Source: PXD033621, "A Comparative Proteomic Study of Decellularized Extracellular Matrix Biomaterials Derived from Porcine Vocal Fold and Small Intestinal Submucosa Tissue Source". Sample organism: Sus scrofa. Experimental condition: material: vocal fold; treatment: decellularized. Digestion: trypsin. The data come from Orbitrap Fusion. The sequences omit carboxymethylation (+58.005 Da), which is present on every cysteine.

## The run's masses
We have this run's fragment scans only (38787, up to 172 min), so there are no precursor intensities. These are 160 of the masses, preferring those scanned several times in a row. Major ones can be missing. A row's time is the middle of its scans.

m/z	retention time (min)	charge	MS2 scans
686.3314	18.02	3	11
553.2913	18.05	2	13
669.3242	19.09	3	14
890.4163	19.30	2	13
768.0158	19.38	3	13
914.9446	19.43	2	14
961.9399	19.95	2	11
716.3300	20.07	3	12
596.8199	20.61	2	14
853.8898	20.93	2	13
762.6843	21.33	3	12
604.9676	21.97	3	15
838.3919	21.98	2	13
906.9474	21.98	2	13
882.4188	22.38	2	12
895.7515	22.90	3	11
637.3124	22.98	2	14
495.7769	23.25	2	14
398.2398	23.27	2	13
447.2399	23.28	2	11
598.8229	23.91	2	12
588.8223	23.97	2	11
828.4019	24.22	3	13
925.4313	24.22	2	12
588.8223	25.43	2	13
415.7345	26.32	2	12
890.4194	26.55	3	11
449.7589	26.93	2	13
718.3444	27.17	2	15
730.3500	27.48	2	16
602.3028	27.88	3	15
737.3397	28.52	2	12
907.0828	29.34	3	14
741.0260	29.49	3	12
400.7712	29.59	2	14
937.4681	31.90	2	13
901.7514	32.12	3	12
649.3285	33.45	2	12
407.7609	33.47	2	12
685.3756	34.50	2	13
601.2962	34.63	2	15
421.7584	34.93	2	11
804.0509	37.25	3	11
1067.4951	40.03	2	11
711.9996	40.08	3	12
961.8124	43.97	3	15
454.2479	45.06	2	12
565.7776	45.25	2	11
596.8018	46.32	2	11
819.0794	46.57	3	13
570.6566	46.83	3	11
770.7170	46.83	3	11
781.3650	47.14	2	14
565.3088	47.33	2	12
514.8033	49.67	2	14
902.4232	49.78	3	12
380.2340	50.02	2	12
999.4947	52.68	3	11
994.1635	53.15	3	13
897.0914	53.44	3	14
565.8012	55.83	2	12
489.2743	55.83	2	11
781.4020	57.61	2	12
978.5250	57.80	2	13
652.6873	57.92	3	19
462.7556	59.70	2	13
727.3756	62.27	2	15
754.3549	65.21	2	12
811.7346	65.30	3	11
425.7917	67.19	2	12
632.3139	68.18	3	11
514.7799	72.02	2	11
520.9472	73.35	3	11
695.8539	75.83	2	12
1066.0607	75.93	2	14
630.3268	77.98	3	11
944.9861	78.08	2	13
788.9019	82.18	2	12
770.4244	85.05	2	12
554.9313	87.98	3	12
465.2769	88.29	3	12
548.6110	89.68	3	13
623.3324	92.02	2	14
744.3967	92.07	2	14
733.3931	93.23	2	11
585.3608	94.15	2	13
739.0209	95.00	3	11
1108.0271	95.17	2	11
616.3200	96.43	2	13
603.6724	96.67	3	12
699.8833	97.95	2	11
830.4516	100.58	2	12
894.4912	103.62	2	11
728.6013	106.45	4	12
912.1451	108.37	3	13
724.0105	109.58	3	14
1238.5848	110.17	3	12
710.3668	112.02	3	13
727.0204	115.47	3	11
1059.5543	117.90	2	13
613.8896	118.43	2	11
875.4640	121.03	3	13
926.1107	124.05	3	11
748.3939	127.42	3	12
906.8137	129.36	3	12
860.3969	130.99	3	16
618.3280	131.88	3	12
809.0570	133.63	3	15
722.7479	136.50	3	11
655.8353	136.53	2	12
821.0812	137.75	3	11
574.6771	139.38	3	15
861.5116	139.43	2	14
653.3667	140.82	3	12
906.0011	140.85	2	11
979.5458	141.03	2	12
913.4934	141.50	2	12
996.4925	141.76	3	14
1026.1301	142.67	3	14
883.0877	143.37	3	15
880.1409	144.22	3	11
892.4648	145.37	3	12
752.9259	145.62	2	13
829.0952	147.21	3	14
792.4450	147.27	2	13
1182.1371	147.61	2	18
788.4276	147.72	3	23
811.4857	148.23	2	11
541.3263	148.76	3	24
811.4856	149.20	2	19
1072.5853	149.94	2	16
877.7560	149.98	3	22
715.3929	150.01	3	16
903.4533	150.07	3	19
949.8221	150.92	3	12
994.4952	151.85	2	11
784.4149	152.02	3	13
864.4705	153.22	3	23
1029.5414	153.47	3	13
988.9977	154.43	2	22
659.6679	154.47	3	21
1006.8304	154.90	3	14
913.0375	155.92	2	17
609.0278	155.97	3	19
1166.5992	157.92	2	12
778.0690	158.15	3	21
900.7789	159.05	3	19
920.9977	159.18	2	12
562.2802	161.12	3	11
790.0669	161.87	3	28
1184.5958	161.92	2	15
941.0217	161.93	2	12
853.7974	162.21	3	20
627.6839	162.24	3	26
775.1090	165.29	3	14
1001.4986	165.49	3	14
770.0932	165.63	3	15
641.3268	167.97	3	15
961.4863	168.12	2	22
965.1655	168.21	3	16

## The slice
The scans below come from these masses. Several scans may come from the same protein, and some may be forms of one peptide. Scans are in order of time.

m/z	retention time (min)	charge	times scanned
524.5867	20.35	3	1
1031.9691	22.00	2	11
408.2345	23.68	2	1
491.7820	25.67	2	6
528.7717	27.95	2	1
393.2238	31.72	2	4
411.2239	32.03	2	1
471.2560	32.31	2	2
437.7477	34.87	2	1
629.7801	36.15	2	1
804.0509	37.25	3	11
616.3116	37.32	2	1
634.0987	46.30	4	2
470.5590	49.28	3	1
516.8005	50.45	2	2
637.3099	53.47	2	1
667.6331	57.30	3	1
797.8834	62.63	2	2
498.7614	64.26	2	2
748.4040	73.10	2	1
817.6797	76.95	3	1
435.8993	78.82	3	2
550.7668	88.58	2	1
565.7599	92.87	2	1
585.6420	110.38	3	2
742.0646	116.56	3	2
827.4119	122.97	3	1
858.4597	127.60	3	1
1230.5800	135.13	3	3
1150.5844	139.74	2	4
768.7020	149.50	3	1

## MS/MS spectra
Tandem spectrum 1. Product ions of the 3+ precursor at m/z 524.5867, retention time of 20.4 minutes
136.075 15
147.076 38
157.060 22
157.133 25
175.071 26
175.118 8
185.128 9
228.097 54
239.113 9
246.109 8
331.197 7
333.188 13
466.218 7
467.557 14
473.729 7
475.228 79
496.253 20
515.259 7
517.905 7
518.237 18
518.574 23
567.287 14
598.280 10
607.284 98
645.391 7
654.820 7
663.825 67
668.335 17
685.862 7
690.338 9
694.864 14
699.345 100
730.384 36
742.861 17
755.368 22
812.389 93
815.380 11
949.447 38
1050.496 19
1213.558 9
Top hit: SSAIYTHGSTAYSAR (almost certain, 99%)
Marked peaks:
y1: 175.118
y3: 333.188
y4: 496.253
y5: 567.287
y6: 668.335
y7: 755.368
y8: 812.389
y9: 949.447
y9++: 475.228
y10: 1050.496
y11: 1213.558
y11++: 607.284
y12++: 663.825
y13++: 699.345
y14++: 742.861
b2: 175.071
b3: 246.109
y9-H2O++: 466.218
y11-H2O++: 598.280
y12-H2O++: 654.820
y13-H2O++: 690.338
b2-H2O: 157.060
b3-H2O: 228.097
a2: 147.076
internal AI-CO: 157.133
internal AI: 185.128
internal TH: 239.113
internal IYTH: 515.259
Imm-Y: 136.075

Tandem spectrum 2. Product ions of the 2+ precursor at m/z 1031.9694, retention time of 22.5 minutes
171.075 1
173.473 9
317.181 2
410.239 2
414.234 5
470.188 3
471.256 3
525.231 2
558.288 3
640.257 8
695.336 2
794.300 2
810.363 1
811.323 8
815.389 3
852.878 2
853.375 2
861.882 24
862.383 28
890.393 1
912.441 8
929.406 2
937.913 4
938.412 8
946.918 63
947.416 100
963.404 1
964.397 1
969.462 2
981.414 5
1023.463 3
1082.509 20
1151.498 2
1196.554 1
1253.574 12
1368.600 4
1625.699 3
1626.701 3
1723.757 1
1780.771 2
Top hit: no confident match

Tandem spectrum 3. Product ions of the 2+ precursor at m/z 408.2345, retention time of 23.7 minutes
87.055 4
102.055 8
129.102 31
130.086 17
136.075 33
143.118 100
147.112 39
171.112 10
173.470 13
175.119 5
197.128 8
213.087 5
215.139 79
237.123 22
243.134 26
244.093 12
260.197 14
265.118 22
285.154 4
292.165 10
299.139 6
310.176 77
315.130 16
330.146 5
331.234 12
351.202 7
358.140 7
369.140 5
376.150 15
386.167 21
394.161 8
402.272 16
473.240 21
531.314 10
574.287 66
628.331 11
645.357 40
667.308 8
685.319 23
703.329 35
Top hit: GLNEAALK (almost certain, 99%)
Marked peaks:
y1: 147.112
y2: 260.197
y3: 331.234
y4: 402.272
y5: 531.314
y6: 645.357
b2: 171.112
b3: 285.154
y1-H2O: 129.102
y1-NH3: 130.086
y6-NH3: 628.331
a2: 143.118
internal NEA: 315.130
internal NEAA: 386.167
Imm-N: 87.055
Imm-E: 102.055

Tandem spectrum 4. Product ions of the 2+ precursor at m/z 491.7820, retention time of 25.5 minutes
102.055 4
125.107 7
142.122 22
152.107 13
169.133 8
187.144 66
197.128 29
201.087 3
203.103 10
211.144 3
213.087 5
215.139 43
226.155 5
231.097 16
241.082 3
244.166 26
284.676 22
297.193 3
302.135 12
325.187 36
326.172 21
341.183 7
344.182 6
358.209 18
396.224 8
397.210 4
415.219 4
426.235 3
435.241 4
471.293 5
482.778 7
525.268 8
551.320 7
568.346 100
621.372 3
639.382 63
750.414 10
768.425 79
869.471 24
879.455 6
Top hit: TLEEILHK (more likely than not, 65%)
Marked peaks:
y5: 639.382
y6: 768.425
b2: 215.139
b3: 344.182
y5-H2O: 621.372
y6-H2O: 750.414
b2-H2O: 197.128
b3-H2O: 326.172
a2: 187.144
prec-H2O++: 482.778
Imm-E: 102.055

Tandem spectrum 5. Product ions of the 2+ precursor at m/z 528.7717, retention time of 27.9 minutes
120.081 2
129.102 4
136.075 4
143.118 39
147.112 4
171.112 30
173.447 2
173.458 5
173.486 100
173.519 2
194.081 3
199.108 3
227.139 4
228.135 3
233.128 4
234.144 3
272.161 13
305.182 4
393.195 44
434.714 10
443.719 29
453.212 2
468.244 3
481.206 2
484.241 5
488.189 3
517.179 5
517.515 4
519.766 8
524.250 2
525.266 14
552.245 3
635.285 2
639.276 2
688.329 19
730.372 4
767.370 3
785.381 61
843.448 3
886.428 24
Top hit: AVTPYGYASK (almost certain, 99%)
Marked peaks:
y1: 147.112
y2: 234.144
y3: 305.182
y4: 468.244
y5: 525.266
y6: 688.329
y7: 785.381
y7++: 393.195
y8: 886.428
y8++: 443.719
b2: 171.112
b3: 272.161
y1-H2O: 129.102
y7-H2O: 767.370
y8-H2O++: 434.714
a2: 143.118
prec-H2O++: 519.766
internal TP: 199.108
internal PYGY: 481.206
internal PYGYA: 552.245
internal PYGYAS: 639.276
Imm-Y: 136.075

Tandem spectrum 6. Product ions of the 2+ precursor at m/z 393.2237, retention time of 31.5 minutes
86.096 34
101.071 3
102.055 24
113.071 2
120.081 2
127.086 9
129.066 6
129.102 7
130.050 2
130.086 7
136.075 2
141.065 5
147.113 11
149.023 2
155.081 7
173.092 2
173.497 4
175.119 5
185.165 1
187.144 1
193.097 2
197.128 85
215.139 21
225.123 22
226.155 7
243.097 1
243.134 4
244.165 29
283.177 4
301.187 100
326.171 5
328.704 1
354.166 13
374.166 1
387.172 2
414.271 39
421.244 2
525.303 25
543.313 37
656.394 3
Top hit: ELELGPK (almost certain, 99%)
Marked peaks:
y1: 147.113
y2: 244.165
y3: 301.187
y4: 414.271
y5: 543.313
y6: 656.394
y6++: 328.704
b2: 243.134
y1-H2O: 129.102
y1-NH3: 130.086
y2-H2O: 226.155
y3-H2O: 283.177
y5-H2O: 525.303
b2-H2O: 225.123
b3-H2O: 354.166
a1: 102.055
a2: 215.139
internal GP-CO: 127.086
internal GP: 155.081
Imm-L/I: 86.096

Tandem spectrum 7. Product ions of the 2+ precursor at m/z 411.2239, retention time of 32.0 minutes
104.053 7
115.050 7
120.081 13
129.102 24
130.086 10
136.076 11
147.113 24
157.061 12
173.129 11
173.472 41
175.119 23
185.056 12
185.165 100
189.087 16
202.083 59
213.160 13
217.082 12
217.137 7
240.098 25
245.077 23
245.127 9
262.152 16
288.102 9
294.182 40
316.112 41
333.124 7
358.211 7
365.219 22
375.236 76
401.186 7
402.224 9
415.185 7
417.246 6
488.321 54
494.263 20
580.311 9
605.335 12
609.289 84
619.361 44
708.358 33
Top hit: LVDEAFK (almost certain, 99%)
Marked peaks:
y1: 147.113
y2: 294.182
y3: 365.219
y4: 494.263
y5: 609.289
y6: 708.358
b2: 213.160
y1-H2O: 129.102
y1-NH3: 130.086
a2: 185.165
prec-H2O++: 402.224
internal DEA: 316.112
internal VDEA: 415.185
Imm-F: 120.081

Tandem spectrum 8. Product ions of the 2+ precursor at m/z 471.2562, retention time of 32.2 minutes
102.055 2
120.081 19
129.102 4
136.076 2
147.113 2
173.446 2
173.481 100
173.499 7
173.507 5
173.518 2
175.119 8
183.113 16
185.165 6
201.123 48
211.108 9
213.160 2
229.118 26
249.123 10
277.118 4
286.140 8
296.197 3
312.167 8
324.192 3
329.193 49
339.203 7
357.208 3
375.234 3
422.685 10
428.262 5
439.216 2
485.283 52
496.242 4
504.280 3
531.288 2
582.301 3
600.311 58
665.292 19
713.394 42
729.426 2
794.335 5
Top hit: EVIDGVPGR (almost certain, 99%)
Marked peaks:
y1: 175.119
y3: 329.193
y4: 428.262
y5: 485.283
y6: 600.311
y7: 713.394
b2: 229.118
y3-NH3: 312.167
y6-H2O: 582.301
b2-H2O: 211.108
b3-H2O: 324.192
b4-H2O: 439.216
b5-H2O: 496.242
a1: 102.055
a2: 201.123
internal VI-CO: 185.165
internal VI: 213.160
internal IDG: 286.140
Likely co-fragmented peptide: FECEISR [z=2] - b2 277.118, y3 375.234, y4 504.280, y5 665.292, y6 794.335

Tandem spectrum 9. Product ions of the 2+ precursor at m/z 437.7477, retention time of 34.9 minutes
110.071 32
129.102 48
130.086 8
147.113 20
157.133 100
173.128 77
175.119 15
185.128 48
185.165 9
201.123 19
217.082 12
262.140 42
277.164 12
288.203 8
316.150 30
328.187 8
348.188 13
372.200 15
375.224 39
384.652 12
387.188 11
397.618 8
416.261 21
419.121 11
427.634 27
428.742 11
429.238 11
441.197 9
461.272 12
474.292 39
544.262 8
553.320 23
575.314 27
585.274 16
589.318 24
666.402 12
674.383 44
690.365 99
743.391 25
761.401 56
Top hit: LATDVLDK (almost certain, 99%)
Marked peaks:
y1: 147.113
y2: 262.140
y3: 375.224
y4: 474.292
y5: 589.318
y6: 690.365
y7: 761.401
b2: 185.128
y1-H2O: 129.102
y1-NH3: 130.086
y7-H2O: 743.391
y7-H2O++: 372.200
a2: 157.133
prec-H2O++: 428.742
prec-NH3++: 429.238
internal TD: 217.082
internal TDV: 316.150
internal DVL: 328.187
internal ATDV: 387.188

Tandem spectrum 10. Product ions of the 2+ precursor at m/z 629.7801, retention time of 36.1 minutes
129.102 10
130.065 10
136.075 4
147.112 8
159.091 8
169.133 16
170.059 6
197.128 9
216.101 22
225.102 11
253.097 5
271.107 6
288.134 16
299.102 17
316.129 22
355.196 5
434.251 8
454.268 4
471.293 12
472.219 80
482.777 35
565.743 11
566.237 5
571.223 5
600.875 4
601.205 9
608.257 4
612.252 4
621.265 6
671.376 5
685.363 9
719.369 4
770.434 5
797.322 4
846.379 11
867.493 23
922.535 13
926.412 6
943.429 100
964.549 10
Top hit: WEPCNNNPVK (highly likely, 90%)
Marked peaks:
y1: 147.112
y6: 685.363
y7: 846.379
y8: 943.429
y8++: 472.219
b2: 316.129
y1-H2O: 129.102
y8-NH3: 926.412
a2: 288.134
prec-NH3++: 621.265
internal PV-CO: 169.133
internal PV: 197.128
internal PCNNN: 601.205
Imm-W: 159.091

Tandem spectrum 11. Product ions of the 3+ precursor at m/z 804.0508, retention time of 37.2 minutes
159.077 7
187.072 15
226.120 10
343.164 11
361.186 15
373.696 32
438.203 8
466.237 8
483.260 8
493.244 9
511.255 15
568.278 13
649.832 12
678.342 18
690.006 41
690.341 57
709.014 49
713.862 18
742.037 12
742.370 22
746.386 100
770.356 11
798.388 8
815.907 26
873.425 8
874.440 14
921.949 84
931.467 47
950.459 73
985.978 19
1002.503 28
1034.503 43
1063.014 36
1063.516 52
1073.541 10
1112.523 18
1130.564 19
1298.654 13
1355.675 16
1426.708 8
Top hit: no confident match

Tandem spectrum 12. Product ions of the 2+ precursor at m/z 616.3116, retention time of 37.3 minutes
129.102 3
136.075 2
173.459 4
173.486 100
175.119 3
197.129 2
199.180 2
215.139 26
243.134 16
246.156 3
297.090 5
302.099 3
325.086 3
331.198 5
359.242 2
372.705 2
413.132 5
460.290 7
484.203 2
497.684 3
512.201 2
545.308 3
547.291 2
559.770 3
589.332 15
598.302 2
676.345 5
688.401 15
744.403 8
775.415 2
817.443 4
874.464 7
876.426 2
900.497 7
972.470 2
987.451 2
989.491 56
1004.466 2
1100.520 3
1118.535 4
Top hit: LEN[Deamidated]GEVETIAR (almost certain, 99%)
Marked peaks:
y1: 175.119
y2: 246.156
y3: 359.242
y4: 460.290
y5: 589.332
y6: 688.401
y7: 817.443
y8: 874.464
y9: 989.491
y10: 1118.535
y10++: 559.770
b2: 243.134
y9-NH3: 972.470
y10-H2O: 1100.520
a2: 215.139
internal EN[Deamidated]G: 302.099

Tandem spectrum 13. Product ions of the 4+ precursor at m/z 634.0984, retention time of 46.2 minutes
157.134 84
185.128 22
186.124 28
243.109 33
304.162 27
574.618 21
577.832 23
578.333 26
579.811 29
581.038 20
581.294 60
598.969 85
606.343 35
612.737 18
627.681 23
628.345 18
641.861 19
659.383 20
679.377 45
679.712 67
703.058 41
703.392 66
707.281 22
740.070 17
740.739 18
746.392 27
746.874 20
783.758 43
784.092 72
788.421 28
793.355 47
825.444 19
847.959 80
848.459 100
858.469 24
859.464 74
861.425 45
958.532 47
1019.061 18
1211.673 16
Top hit: AINQAGVGKPSDLAGPVVAETRPGTK (highly likely, 90%)
Marked peaks:
y6: 659.383
y7: 788.421
y8: 859.464
y9: 958.532
y11++: 577.832
y12: 1211.673
y12++: 606.343
y13++: 641.861
y17++: 847.959
y21+++: 679.377
y22+++: 703.058
y24+++: 783.758
b2: 185.128
a2: 157.134
y11++ 13C: 578.333
y21+++ 13C: 679.712
y22+++ 13C: 703.392
y24+++ 13C: 784.092
y17++ 13C: 848.459

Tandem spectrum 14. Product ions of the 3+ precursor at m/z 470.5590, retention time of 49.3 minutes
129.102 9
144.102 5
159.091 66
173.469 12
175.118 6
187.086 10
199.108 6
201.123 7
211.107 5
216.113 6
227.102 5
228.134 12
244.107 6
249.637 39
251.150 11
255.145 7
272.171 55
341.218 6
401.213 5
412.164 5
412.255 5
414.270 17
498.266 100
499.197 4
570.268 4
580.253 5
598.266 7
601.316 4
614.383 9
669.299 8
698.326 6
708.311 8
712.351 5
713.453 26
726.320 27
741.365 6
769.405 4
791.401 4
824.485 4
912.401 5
Top hit: LHCSVAGWPEPR (almost certain, 99%)
Marked peaks:
y1: 175.118
y2: 272.171
y3: 401.213
y4: 498.266
y4++: 249.637
y6: 741.365
b2: 251.150
b3: 412.164
b4: 499.197
b5: 598.266
b6: 669.299
b7: 726.320
b8: 912.401
y2-NH3: 255.145
b7-H2O: 708.311
a5: 570.268
a7: 698.326
internal PE-CO: 199.108
internal GW-CO: 216.113
internal PE: 227.102
internal VAG: 228.134
internal GW: 244.107
Imm-W: 159.091

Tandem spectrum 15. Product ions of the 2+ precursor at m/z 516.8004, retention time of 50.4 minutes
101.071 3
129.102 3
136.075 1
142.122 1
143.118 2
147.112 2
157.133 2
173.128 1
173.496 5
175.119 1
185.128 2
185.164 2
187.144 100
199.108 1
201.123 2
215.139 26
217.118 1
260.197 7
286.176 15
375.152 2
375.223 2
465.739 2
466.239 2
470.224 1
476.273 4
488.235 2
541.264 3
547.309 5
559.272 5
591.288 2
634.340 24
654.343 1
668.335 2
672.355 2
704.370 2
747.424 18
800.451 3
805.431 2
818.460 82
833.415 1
Top hit: TIALSATDLK (almost certain, 99%)
Marked peaks:
y1: 147.112
y2: 260.197
y3: 375.223
y4: 476.273
y5: 547.309
y6: 634.340
y7: 747.424
y8: 818.460
b2: 215.139
b3: 286.176
y1-H2O: 129.102
y8-H2O: 800.451
a2: 187.144
internal IA-CO: 157.133
internal LS-CO: 173.128
internal IA: 185.128
internal LS: 201.123
internal SATD: 375.152

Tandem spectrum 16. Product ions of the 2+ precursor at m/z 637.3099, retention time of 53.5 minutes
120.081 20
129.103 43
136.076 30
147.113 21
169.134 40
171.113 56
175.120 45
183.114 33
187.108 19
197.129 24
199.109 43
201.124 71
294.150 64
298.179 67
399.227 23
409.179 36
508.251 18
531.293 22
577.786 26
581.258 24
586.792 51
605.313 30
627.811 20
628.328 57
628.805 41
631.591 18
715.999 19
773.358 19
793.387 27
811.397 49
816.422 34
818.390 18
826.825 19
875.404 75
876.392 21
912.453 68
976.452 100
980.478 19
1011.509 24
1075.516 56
Top hit: TPVTGYFVDM[Oxidation]K (almost certain, 99%)
Marked peaks:
y1: 147.113
y2: 294.150
y3: 409.179
y4: 508.251
y6: 818.390
y7: 875.404
y8: 976.452
y9: 1075.516
y10++: 586.792
b2: 199.109
b3: 298.179
b4: 399.227
b9: 980.478
y1-H2O: 129.103
y8-CH4SO: 912.453
y10-H2O++: 577.786
a2: 171.113
prec-CH4SO++: 605.313
prec-NH3++: 628.805
internal PV-CO: 169.134
internal VT-H2O: 183.114
internal PV: 197.129
internal VT: 201.124
Imm-F: 120.081
Imm-Y: 136.076

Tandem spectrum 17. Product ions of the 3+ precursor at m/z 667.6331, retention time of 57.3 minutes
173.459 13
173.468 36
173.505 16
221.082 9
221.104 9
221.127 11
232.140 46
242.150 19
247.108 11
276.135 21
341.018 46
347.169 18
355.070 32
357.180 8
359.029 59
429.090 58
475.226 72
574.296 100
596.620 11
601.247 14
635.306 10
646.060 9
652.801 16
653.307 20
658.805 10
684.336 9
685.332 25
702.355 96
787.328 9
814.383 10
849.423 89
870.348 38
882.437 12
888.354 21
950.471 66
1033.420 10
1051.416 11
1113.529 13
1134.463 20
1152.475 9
Top hit: LQDEDEGTYTFQVQDGR (almost certain, 99%)
Marked peaks:
y2: 232.140
y3: 347.169
y4: 475.226
y5: 574.296
y6: 702.355
y7: 849.423
y8: 950.471
y9: 1113.529
b2: 242.150
b3: 357.180
b5: 601.247
b8: 888.354
b9: 1051.416
b10: 1152.475
y6-H2O: 684.336
y6-NH3: 685.332
b8-H2O: 870.348
b9-H2O: 1033.420
b10-H2O: 1134.463
internal FQ: 276.135

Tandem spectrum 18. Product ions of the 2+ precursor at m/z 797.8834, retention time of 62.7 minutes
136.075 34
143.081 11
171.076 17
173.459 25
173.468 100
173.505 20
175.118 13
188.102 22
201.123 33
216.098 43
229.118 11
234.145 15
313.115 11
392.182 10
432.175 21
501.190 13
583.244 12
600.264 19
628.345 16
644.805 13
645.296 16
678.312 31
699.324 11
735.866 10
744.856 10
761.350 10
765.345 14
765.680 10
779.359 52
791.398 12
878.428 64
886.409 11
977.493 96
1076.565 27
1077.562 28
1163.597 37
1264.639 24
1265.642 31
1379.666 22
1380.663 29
Top hit: NTDTSVVVTWEESK (almost certain, 99%)
Marked peaks:
y2: 234.145
y5: 678.312
y6: 779.359
y7: 878.428
y8: 977.493
y9: 1076.565
y10: 1163.597
y11: 1264.639
y12: 1379.666
b2: 216.098
b4: 432.175
y6-H2O: 761.350
b3-H2O: 313.115
b5-H2O: 501.190
b6-H2O: 600.264
b7-H2O: 699.324
a2: 188.102
internal VT: 201.123
y9 13C: 1077.562
y11 13C: 1265.642
y12 13C: 1380.663

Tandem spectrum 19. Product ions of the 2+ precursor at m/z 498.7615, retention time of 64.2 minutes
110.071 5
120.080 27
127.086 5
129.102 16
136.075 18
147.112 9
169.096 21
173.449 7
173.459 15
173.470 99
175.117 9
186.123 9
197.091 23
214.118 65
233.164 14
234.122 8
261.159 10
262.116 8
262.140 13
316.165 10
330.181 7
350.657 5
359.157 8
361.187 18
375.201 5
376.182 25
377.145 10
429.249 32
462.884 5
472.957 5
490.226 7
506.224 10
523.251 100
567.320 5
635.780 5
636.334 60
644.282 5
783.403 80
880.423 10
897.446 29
Top hit: VNFIFNDK (almost certain, 99%)
Marked peaks:
y1: 147.112
y2: 262.140
y3: 376.182
y4: 523.251
y5: 636.334
y6: 783.403
y7: 897.446
b2: 214.118
b3: 361.187
y1-H2O: 129.102
y3-NH3: 359.157
y4-NH3: 506.224
y7-NH3: 880.423
b2-NH3: 197.091
a2: 186.123
internal FI-CO: 233.164
internal NF-CO: 234.122
internal FI: 261.159
internal NF: 262.116
internal NFI: 375.201
internal FND: 377.145
internal IFND: 490.226
Imm-F: 120.080

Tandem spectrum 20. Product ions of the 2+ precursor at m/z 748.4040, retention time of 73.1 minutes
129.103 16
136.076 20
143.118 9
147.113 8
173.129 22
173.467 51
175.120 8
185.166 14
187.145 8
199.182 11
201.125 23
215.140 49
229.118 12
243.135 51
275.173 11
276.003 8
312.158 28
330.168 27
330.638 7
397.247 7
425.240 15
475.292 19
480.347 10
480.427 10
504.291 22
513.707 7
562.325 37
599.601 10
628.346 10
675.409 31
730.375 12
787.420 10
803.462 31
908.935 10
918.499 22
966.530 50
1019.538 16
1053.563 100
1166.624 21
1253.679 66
Top hit: LESLSYQLSSLQK (almost certain, 99%)
Marked peaks:
y1: 147.113
y2: 275.173
y4: 475.292
y5: 562.325
y6: 675.409
y7: 803.462
y8: 966.530
y9: 1053.563
y11: 1253.679
b2: 243.135
b3: 330.168
y1-H2O: 129.103
b3-H2O: 312.158
b4-H2O: 425.240
a2: 215.140
internal SL-CO: 173.129
internal SL: 201.125
Imm-Y: 136.076

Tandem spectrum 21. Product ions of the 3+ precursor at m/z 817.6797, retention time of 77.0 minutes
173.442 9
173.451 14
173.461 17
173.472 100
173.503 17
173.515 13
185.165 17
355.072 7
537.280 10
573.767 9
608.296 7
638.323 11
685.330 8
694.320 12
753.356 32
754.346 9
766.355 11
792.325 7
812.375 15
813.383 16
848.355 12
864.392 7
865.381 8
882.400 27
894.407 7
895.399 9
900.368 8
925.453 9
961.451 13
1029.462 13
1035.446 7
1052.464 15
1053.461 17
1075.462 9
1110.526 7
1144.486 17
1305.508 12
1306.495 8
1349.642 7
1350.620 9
Top hit: YGM[Oxidation]HTLEINACDFEDTAQYR (highly likely, 90%)
Marked peaks:
y4: 537.280
y5: 638.323
y6: 753.356
y7: 882.400
y8: 1029.462
y9: 1144.486
y10: 1305.508
b7: 848.355
b8: 961.451
b10++: 573.767
y7-H2O: 864.392
y7-NH3: 865.381

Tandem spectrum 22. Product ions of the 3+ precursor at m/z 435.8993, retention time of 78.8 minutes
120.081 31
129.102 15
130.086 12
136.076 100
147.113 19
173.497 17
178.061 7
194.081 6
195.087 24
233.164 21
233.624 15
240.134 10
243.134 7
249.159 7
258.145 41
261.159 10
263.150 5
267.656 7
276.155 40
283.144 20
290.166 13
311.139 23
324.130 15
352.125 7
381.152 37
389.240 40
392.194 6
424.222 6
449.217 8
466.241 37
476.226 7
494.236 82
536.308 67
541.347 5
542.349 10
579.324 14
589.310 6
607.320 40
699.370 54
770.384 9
Top hit: GHEGILYFIEK (almost certain, 99%)
Marked peaks:
y1: 147.113
y2: 276.155
y3: 389.240
y4: 536.308
y5: 699.370
b2: 195.087
b3: 324.130
b4: 381.152
b5: 494.236
b6: 607.320
b7: 770.384
y1-H2O: 129.102
y1-NH3: 130.086
y2-H2O: 258.145
b5-H2O: 476.226
b6-H2O: 589.310
a5: 466.241
a6: 579.324
internal FI-CO: 233.164
internal IE: 243.134
internal FI: 261.159
internal YF-CO: 283.144
internal YF: 311.139
internal LYF: 424.222
Imm-F: 120.081
Imm-Y: 136.076

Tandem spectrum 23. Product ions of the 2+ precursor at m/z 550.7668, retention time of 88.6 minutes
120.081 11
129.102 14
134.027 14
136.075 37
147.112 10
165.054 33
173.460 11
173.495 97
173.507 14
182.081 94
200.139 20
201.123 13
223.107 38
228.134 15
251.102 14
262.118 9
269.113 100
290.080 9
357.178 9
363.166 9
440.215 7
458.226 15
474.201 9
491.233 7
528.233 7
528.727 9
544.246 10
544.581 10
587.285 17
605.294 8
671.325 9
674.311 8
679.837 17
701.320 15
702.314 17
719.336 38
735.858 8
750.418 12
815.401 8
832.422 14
Top hit: LDQTFNISY (almost certain, 99%)
Marked peaks:
y1: 182.081
y2: 269.113
b3: 357.178
b4: 458.226
b5: 605.294
b6: 719.336
b7: 832.422
y2-H2O: 251.102
b4-H2O: 440.215
b5-H2O: 587.285
b6-H2O: 701.320
b6-NH3: 702.314
b7-NH3: 815.401
a2: 201.123
internal NI-CO: 200.139
internal NI: 228.134
internal FN: 262.118
internal TFN: 363.166
Imm-F: 120.081
Imm-Y: 136.075

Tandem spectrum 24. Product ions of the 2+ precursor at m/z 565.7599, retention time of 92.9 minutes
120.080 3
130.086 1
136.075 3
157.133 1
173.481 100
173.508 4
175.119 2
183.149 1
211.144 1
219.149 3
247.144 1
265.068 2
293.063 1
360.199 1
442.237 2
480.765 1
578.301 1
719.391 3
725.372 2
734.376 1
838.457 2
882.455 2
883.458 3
Top hit: MCLFAGFQR (highly likely, 90%)
Marked peaks:
y1: 175.119
y5: 578.301
y6: 725.372
y7: 838.457
b2: 293.063
a2: 265.068
Imm-F: 120.080

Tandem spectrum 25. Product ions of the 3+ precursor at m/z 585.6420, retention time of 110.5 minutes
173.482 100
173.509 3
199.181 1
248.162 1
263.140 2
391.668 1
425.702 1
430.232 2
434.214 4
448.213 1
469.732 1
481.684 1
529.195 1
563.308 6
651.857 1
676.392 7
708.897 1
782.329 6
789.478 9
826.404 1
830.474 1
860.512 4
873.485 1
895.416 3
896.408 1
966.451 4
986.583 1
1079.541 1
Top hit: N[Deamidated]GGLGHMNIALLSDLTK (more likely than not, 75%); else NGGLGHMN[Deamidated]IALLSDLTK (less likely, 10%)
These differ only in where the modification sits.
Marked peaks, taking the likeliest candidate:
y2: 248.162
y5: 563.308
y6: 676.392
y7: 789.478
y8: 860.512
b8: 782.329
b8++: 391.668
b9: 895.416
b9++: 448.213
b10: 966.451
b11: 1079.541

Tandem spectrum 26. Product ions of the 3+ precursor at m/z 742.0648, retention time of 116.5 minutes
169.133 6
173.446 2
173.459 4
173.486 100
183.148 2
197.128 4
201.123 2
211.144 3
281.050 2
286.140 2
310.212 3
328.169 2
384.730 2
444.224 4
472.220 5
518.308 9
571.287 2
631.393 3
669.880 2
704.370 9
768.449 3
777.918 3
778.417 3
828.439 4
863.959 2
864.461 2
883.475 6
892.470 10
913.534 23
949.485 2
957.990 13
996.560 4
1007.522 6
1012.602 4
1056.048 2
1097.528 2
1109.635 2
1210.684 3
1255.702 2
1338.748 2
Top hit: IPVMGATSEGATILDHLPFVR (almost certain, 99%)
Marked peaks:
y4: 518.308
y5: 631.393
y6: 768.449
y6++: 384.730
y7: 883.475
y8: 996.560
y9: 1109.635
y10: 1210.684
y12: 1338.748
y12++: 669.880
y14++: 777.918
y15++: 828.439
y16++: 863.959
y17++: 892.470
y18++: 957.990
y19++: 1007.522
y20++: 1056.048
y20+++: 704.370
b2: 211.144
b3: 310.212
y18-NH3++: 949.485
b12-H2O: 1097.528
a2: 183.148
internal PVM: 328.169
y14++ 13C: 778.417
y16++ 13C: 864.461

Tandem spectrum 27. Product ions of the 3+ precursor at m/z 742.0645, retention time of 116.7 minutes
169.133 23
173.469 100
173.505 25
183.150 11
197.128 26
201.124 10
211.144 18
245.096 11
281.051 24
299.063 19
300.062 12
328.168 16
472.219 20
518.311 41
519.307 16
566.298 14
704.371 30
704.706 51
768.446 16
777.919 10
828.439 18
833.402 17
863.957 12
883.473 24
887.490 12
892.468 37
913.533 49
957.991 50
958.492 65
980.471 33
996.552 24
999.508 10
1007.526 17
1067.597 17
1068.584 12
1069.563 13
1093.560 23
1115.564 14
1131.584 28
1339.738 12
The same precursor as scan 26 and at about the same time. The peaks in common include that scan's y8, y14++, y15++, y16++, y17++, y18++, y19++ and y20+++.
Top hit: IPVMGATSEGATILDHLPFVR (almost certain, 99%)
Marked peaks:
y4: 518.311
y6: 768.446
y7: 883.473
y8: 996.552
y14++: 777.919
y15++: 828.439
y16++: 863.957
y17++: 892.468
y18++: 957.991
y19++: 1007.526
y20+++: 704.371
b2: 211.144
a2: 183.150
internal PVM: 328.168
y20+++ 13C: 704.706
y18++ 13C: 958.492

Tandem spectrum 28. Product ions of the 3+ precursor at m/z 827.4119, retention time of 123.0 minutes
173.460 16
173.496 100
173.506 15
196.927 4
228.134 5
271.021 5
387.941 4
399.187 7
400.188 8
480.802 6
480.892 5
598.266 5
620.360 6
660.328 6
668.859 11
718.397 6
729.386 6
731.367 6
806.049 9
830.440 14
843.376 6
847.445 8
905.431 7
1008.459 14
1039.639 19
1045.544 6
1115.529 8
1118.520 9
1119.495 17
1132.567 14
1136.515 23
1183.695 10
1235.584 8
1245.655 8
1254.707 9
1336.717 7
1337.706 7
Top hit: AGVLSQADYLNLVQCETLEDLK (highly likely, 90%)
Marked peaks:
y6: 718.397
y7: 847.445
y8: 1008.459
y9: 1136.515
y10: 1235.584
b3: 228.134
b9: 905.431
b11: 1132.567
b12: 1245.655
y9-H2O: 1118.520
y9-NH3: 1119.495
b11-NH3: 1115.529

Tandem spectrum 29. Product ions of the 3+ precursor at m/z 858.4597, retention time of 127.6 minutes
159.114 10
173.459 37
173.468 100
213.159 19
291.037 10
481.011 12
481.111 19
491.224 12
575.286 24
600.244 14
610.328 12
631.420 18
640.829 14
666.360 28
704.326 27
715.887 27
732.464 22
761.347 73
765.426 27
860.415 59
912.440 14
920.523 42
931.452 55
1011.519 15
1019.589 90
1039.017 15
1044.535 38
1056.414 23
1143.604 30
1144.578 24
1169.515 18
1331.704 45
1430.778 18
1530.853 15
Top hit: LPPLPITPGMEGAGVVIAVGEGVEDR (highly likely, 90%)
Marked peaks:
y5: 575.286
y6: 704.326
y7: 761.347
y8: 860.415
y9: 931.452
y10: 1044.535
y11: 1143.604
b6: 631.420
b7: 732.464
b14: 1331.704
b15: 1430.778
internal VI: 213.159

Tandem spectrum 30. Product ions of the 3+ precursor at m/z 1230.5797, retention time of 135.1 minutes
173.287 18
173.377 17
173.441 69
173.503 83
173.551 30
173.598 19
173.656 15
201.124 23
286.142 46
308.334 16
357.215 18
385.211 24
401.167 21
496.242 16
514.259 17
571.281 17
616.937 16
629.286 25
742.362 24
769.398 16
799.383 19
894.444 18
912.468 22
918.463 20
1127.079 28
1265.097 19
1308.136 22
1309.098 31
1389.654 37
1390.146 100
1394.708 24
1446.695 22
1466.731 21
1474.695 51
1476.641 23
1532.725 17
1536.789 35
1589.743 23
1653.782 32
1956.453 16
Top hit: DLGVEDLGIYSCDVTETDGIAASYLIDEEELKR (highly likely, 90%)
Marked peaks:
y7: 918.463
y11: 1394.708
y13: 1536.789
y23++: 1308.136
y24++: 1389.654
y26++: 1474.695
b3: 286.142
b4: 385.211
b5: 514.259
b6: 629.286
b7: 742.362
b8: 799.383
b9: 912.468
b5-H2O: 496.242
b9-H2O: 894.444
a2: 201.124
a4: 357.215
internal GVED: 401.167
y24++ 13C: 1390.146

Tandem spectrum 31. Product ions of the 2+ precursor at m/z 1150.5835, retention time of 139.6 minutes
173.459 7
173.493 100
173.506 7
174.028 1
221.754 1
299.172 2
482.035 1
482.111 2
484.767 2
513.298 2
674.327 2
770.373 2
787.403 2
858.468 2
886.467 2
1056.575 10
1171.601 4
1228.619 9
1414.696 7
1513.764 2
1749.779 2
Top hit: ALNLTCIVWGDPTPEVSWLK (highly likely, 90%)
Marked peaks:
y7: 858.468
y9: 1056.575
y10: 1171.601
y11: 1228.619
y12: 1414.696
y13: 1513.764
b3: 299.172
b5: 513.298
b6: 674.327
b7: 787.403
b8: 886.467
b7-NH3: 770.373

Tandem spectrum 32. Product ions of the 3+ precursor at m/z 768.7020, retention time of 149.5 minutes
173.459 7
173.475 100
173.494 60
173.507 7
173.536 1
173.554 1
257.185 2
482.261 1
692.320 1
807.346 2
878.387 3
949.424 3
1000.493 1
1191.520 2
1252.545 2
Top hit: ESLNASIVDAINQAADCWGIR (highly likely, 90%)
Marked peaks:
y5: 692.320
y6: 807.346
y7: 878.387
y8: 949.424
y10: 1191.520
b10: 1000.493

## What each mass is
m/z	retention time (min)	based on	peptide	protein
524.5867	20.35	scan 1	SSAIYTHGSTAYSAR	MYOM1
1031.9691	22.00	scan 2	no label	-
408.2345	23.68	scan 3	GLNEAALK	MYOM1
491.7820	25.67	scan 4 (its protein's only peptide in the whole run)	TLEEILHK (uncertain)	CARMIL3, if the peptide is right (rests on one peptide)
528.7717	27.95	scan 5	AVTPYGYASK	MYOM1
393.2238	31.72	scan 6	ELELGPK	BPIFB5
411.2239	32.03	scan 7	LVDEAFK	MYOM1
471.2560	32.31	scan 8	EVIDGVPGR	MYOM1
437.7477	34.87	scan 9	LATDVLDK	BPIFB5
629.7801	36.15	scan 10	WEPCNNNPVK	MYOM1
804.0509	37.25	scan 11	no label	-
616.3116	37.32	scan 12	LEN[Deamidated]GEVETIAR	APMAP
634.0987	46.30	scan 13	AINQAGVGKPSDLAGPVVAETRPGTK	MYOM1
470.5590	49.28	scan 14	LHCSVAGWPEPR	MYOM1
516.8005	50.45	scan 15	TIALSATDLK	MYOM1
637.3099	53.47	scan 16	TPVTGYFVDM[Oxidation]K	MYOM1
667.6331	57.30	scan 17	LQDEDEGTYTFQVQDGR	MYOM1
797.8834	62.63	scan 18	NTDTSVVVTWEESK	MYOM1
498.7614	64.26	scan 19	VNFIFNDK	MYOM1
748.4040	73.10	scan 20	LESLSYQLSSLQK	Lamin-B2 (A0A8D1BXB3)
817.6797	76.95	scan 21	YGM[Oxidation]HTLEINACDFEDTAQYR	MYOM1
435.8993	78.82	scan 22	GHEGILYFIEK	MYOM1
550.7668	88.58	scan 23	LDQTFNISY	NDUFB4
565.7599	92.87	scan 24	MCLFAGFQR	Heterogeneous nuclear ribonucleoprotein U (A0A4X1T3W7)
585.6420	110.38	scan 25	N[Deamidated]GGLGHMNIALLSDLTK (site uncertain)	PRDX3
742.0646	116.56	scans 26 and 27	IPVMGATSEGATILDHLPFVR	BPIFB5
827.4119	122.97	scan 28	AGVLSQADYLNLVQCETLEDLK	ATP6V0D1
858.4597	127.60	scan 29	LPPLPITPGMEGAGVVIAVGEGVEDR	VAT1
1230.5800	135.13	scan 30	DLGVEDLGIYSCDVTETDGIAASYLIDEEELKR	MYOM1
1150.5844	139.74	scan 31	ALNLTCIVWGDPTPEVSWLK	MYOM1
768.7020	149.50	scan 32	ESLNASIVDAINQAADCWGIR	STOML2

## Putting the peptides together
- Scans 1, 3, 5, 7, 8, 10, 13, 14, 15, 16, 17, 18, 19, 21, 22, 30 and 31: 17 peptides of Myomesin-1 (MYOM1, A0A5G2RCH7). These scans cover residues 36-50, 264-275, 300-319, 361-370, 632-642, 717-730, 750-759, 845-853, 939-949, 960-967, 988-1013, 1070-1102, 1146-1153, 1179-1195, 1314-1320, 1329-1338 and 1460-1479 of its 1559 residues.
- Scans 6, 9, 26 and 27: 3 peptides of Long palate lung and nasal epithelium protein 5 (BPIFB5, A0A4X1T131). These scans cover residues 54-74, 200-207 and 339-345 of its 492 residues.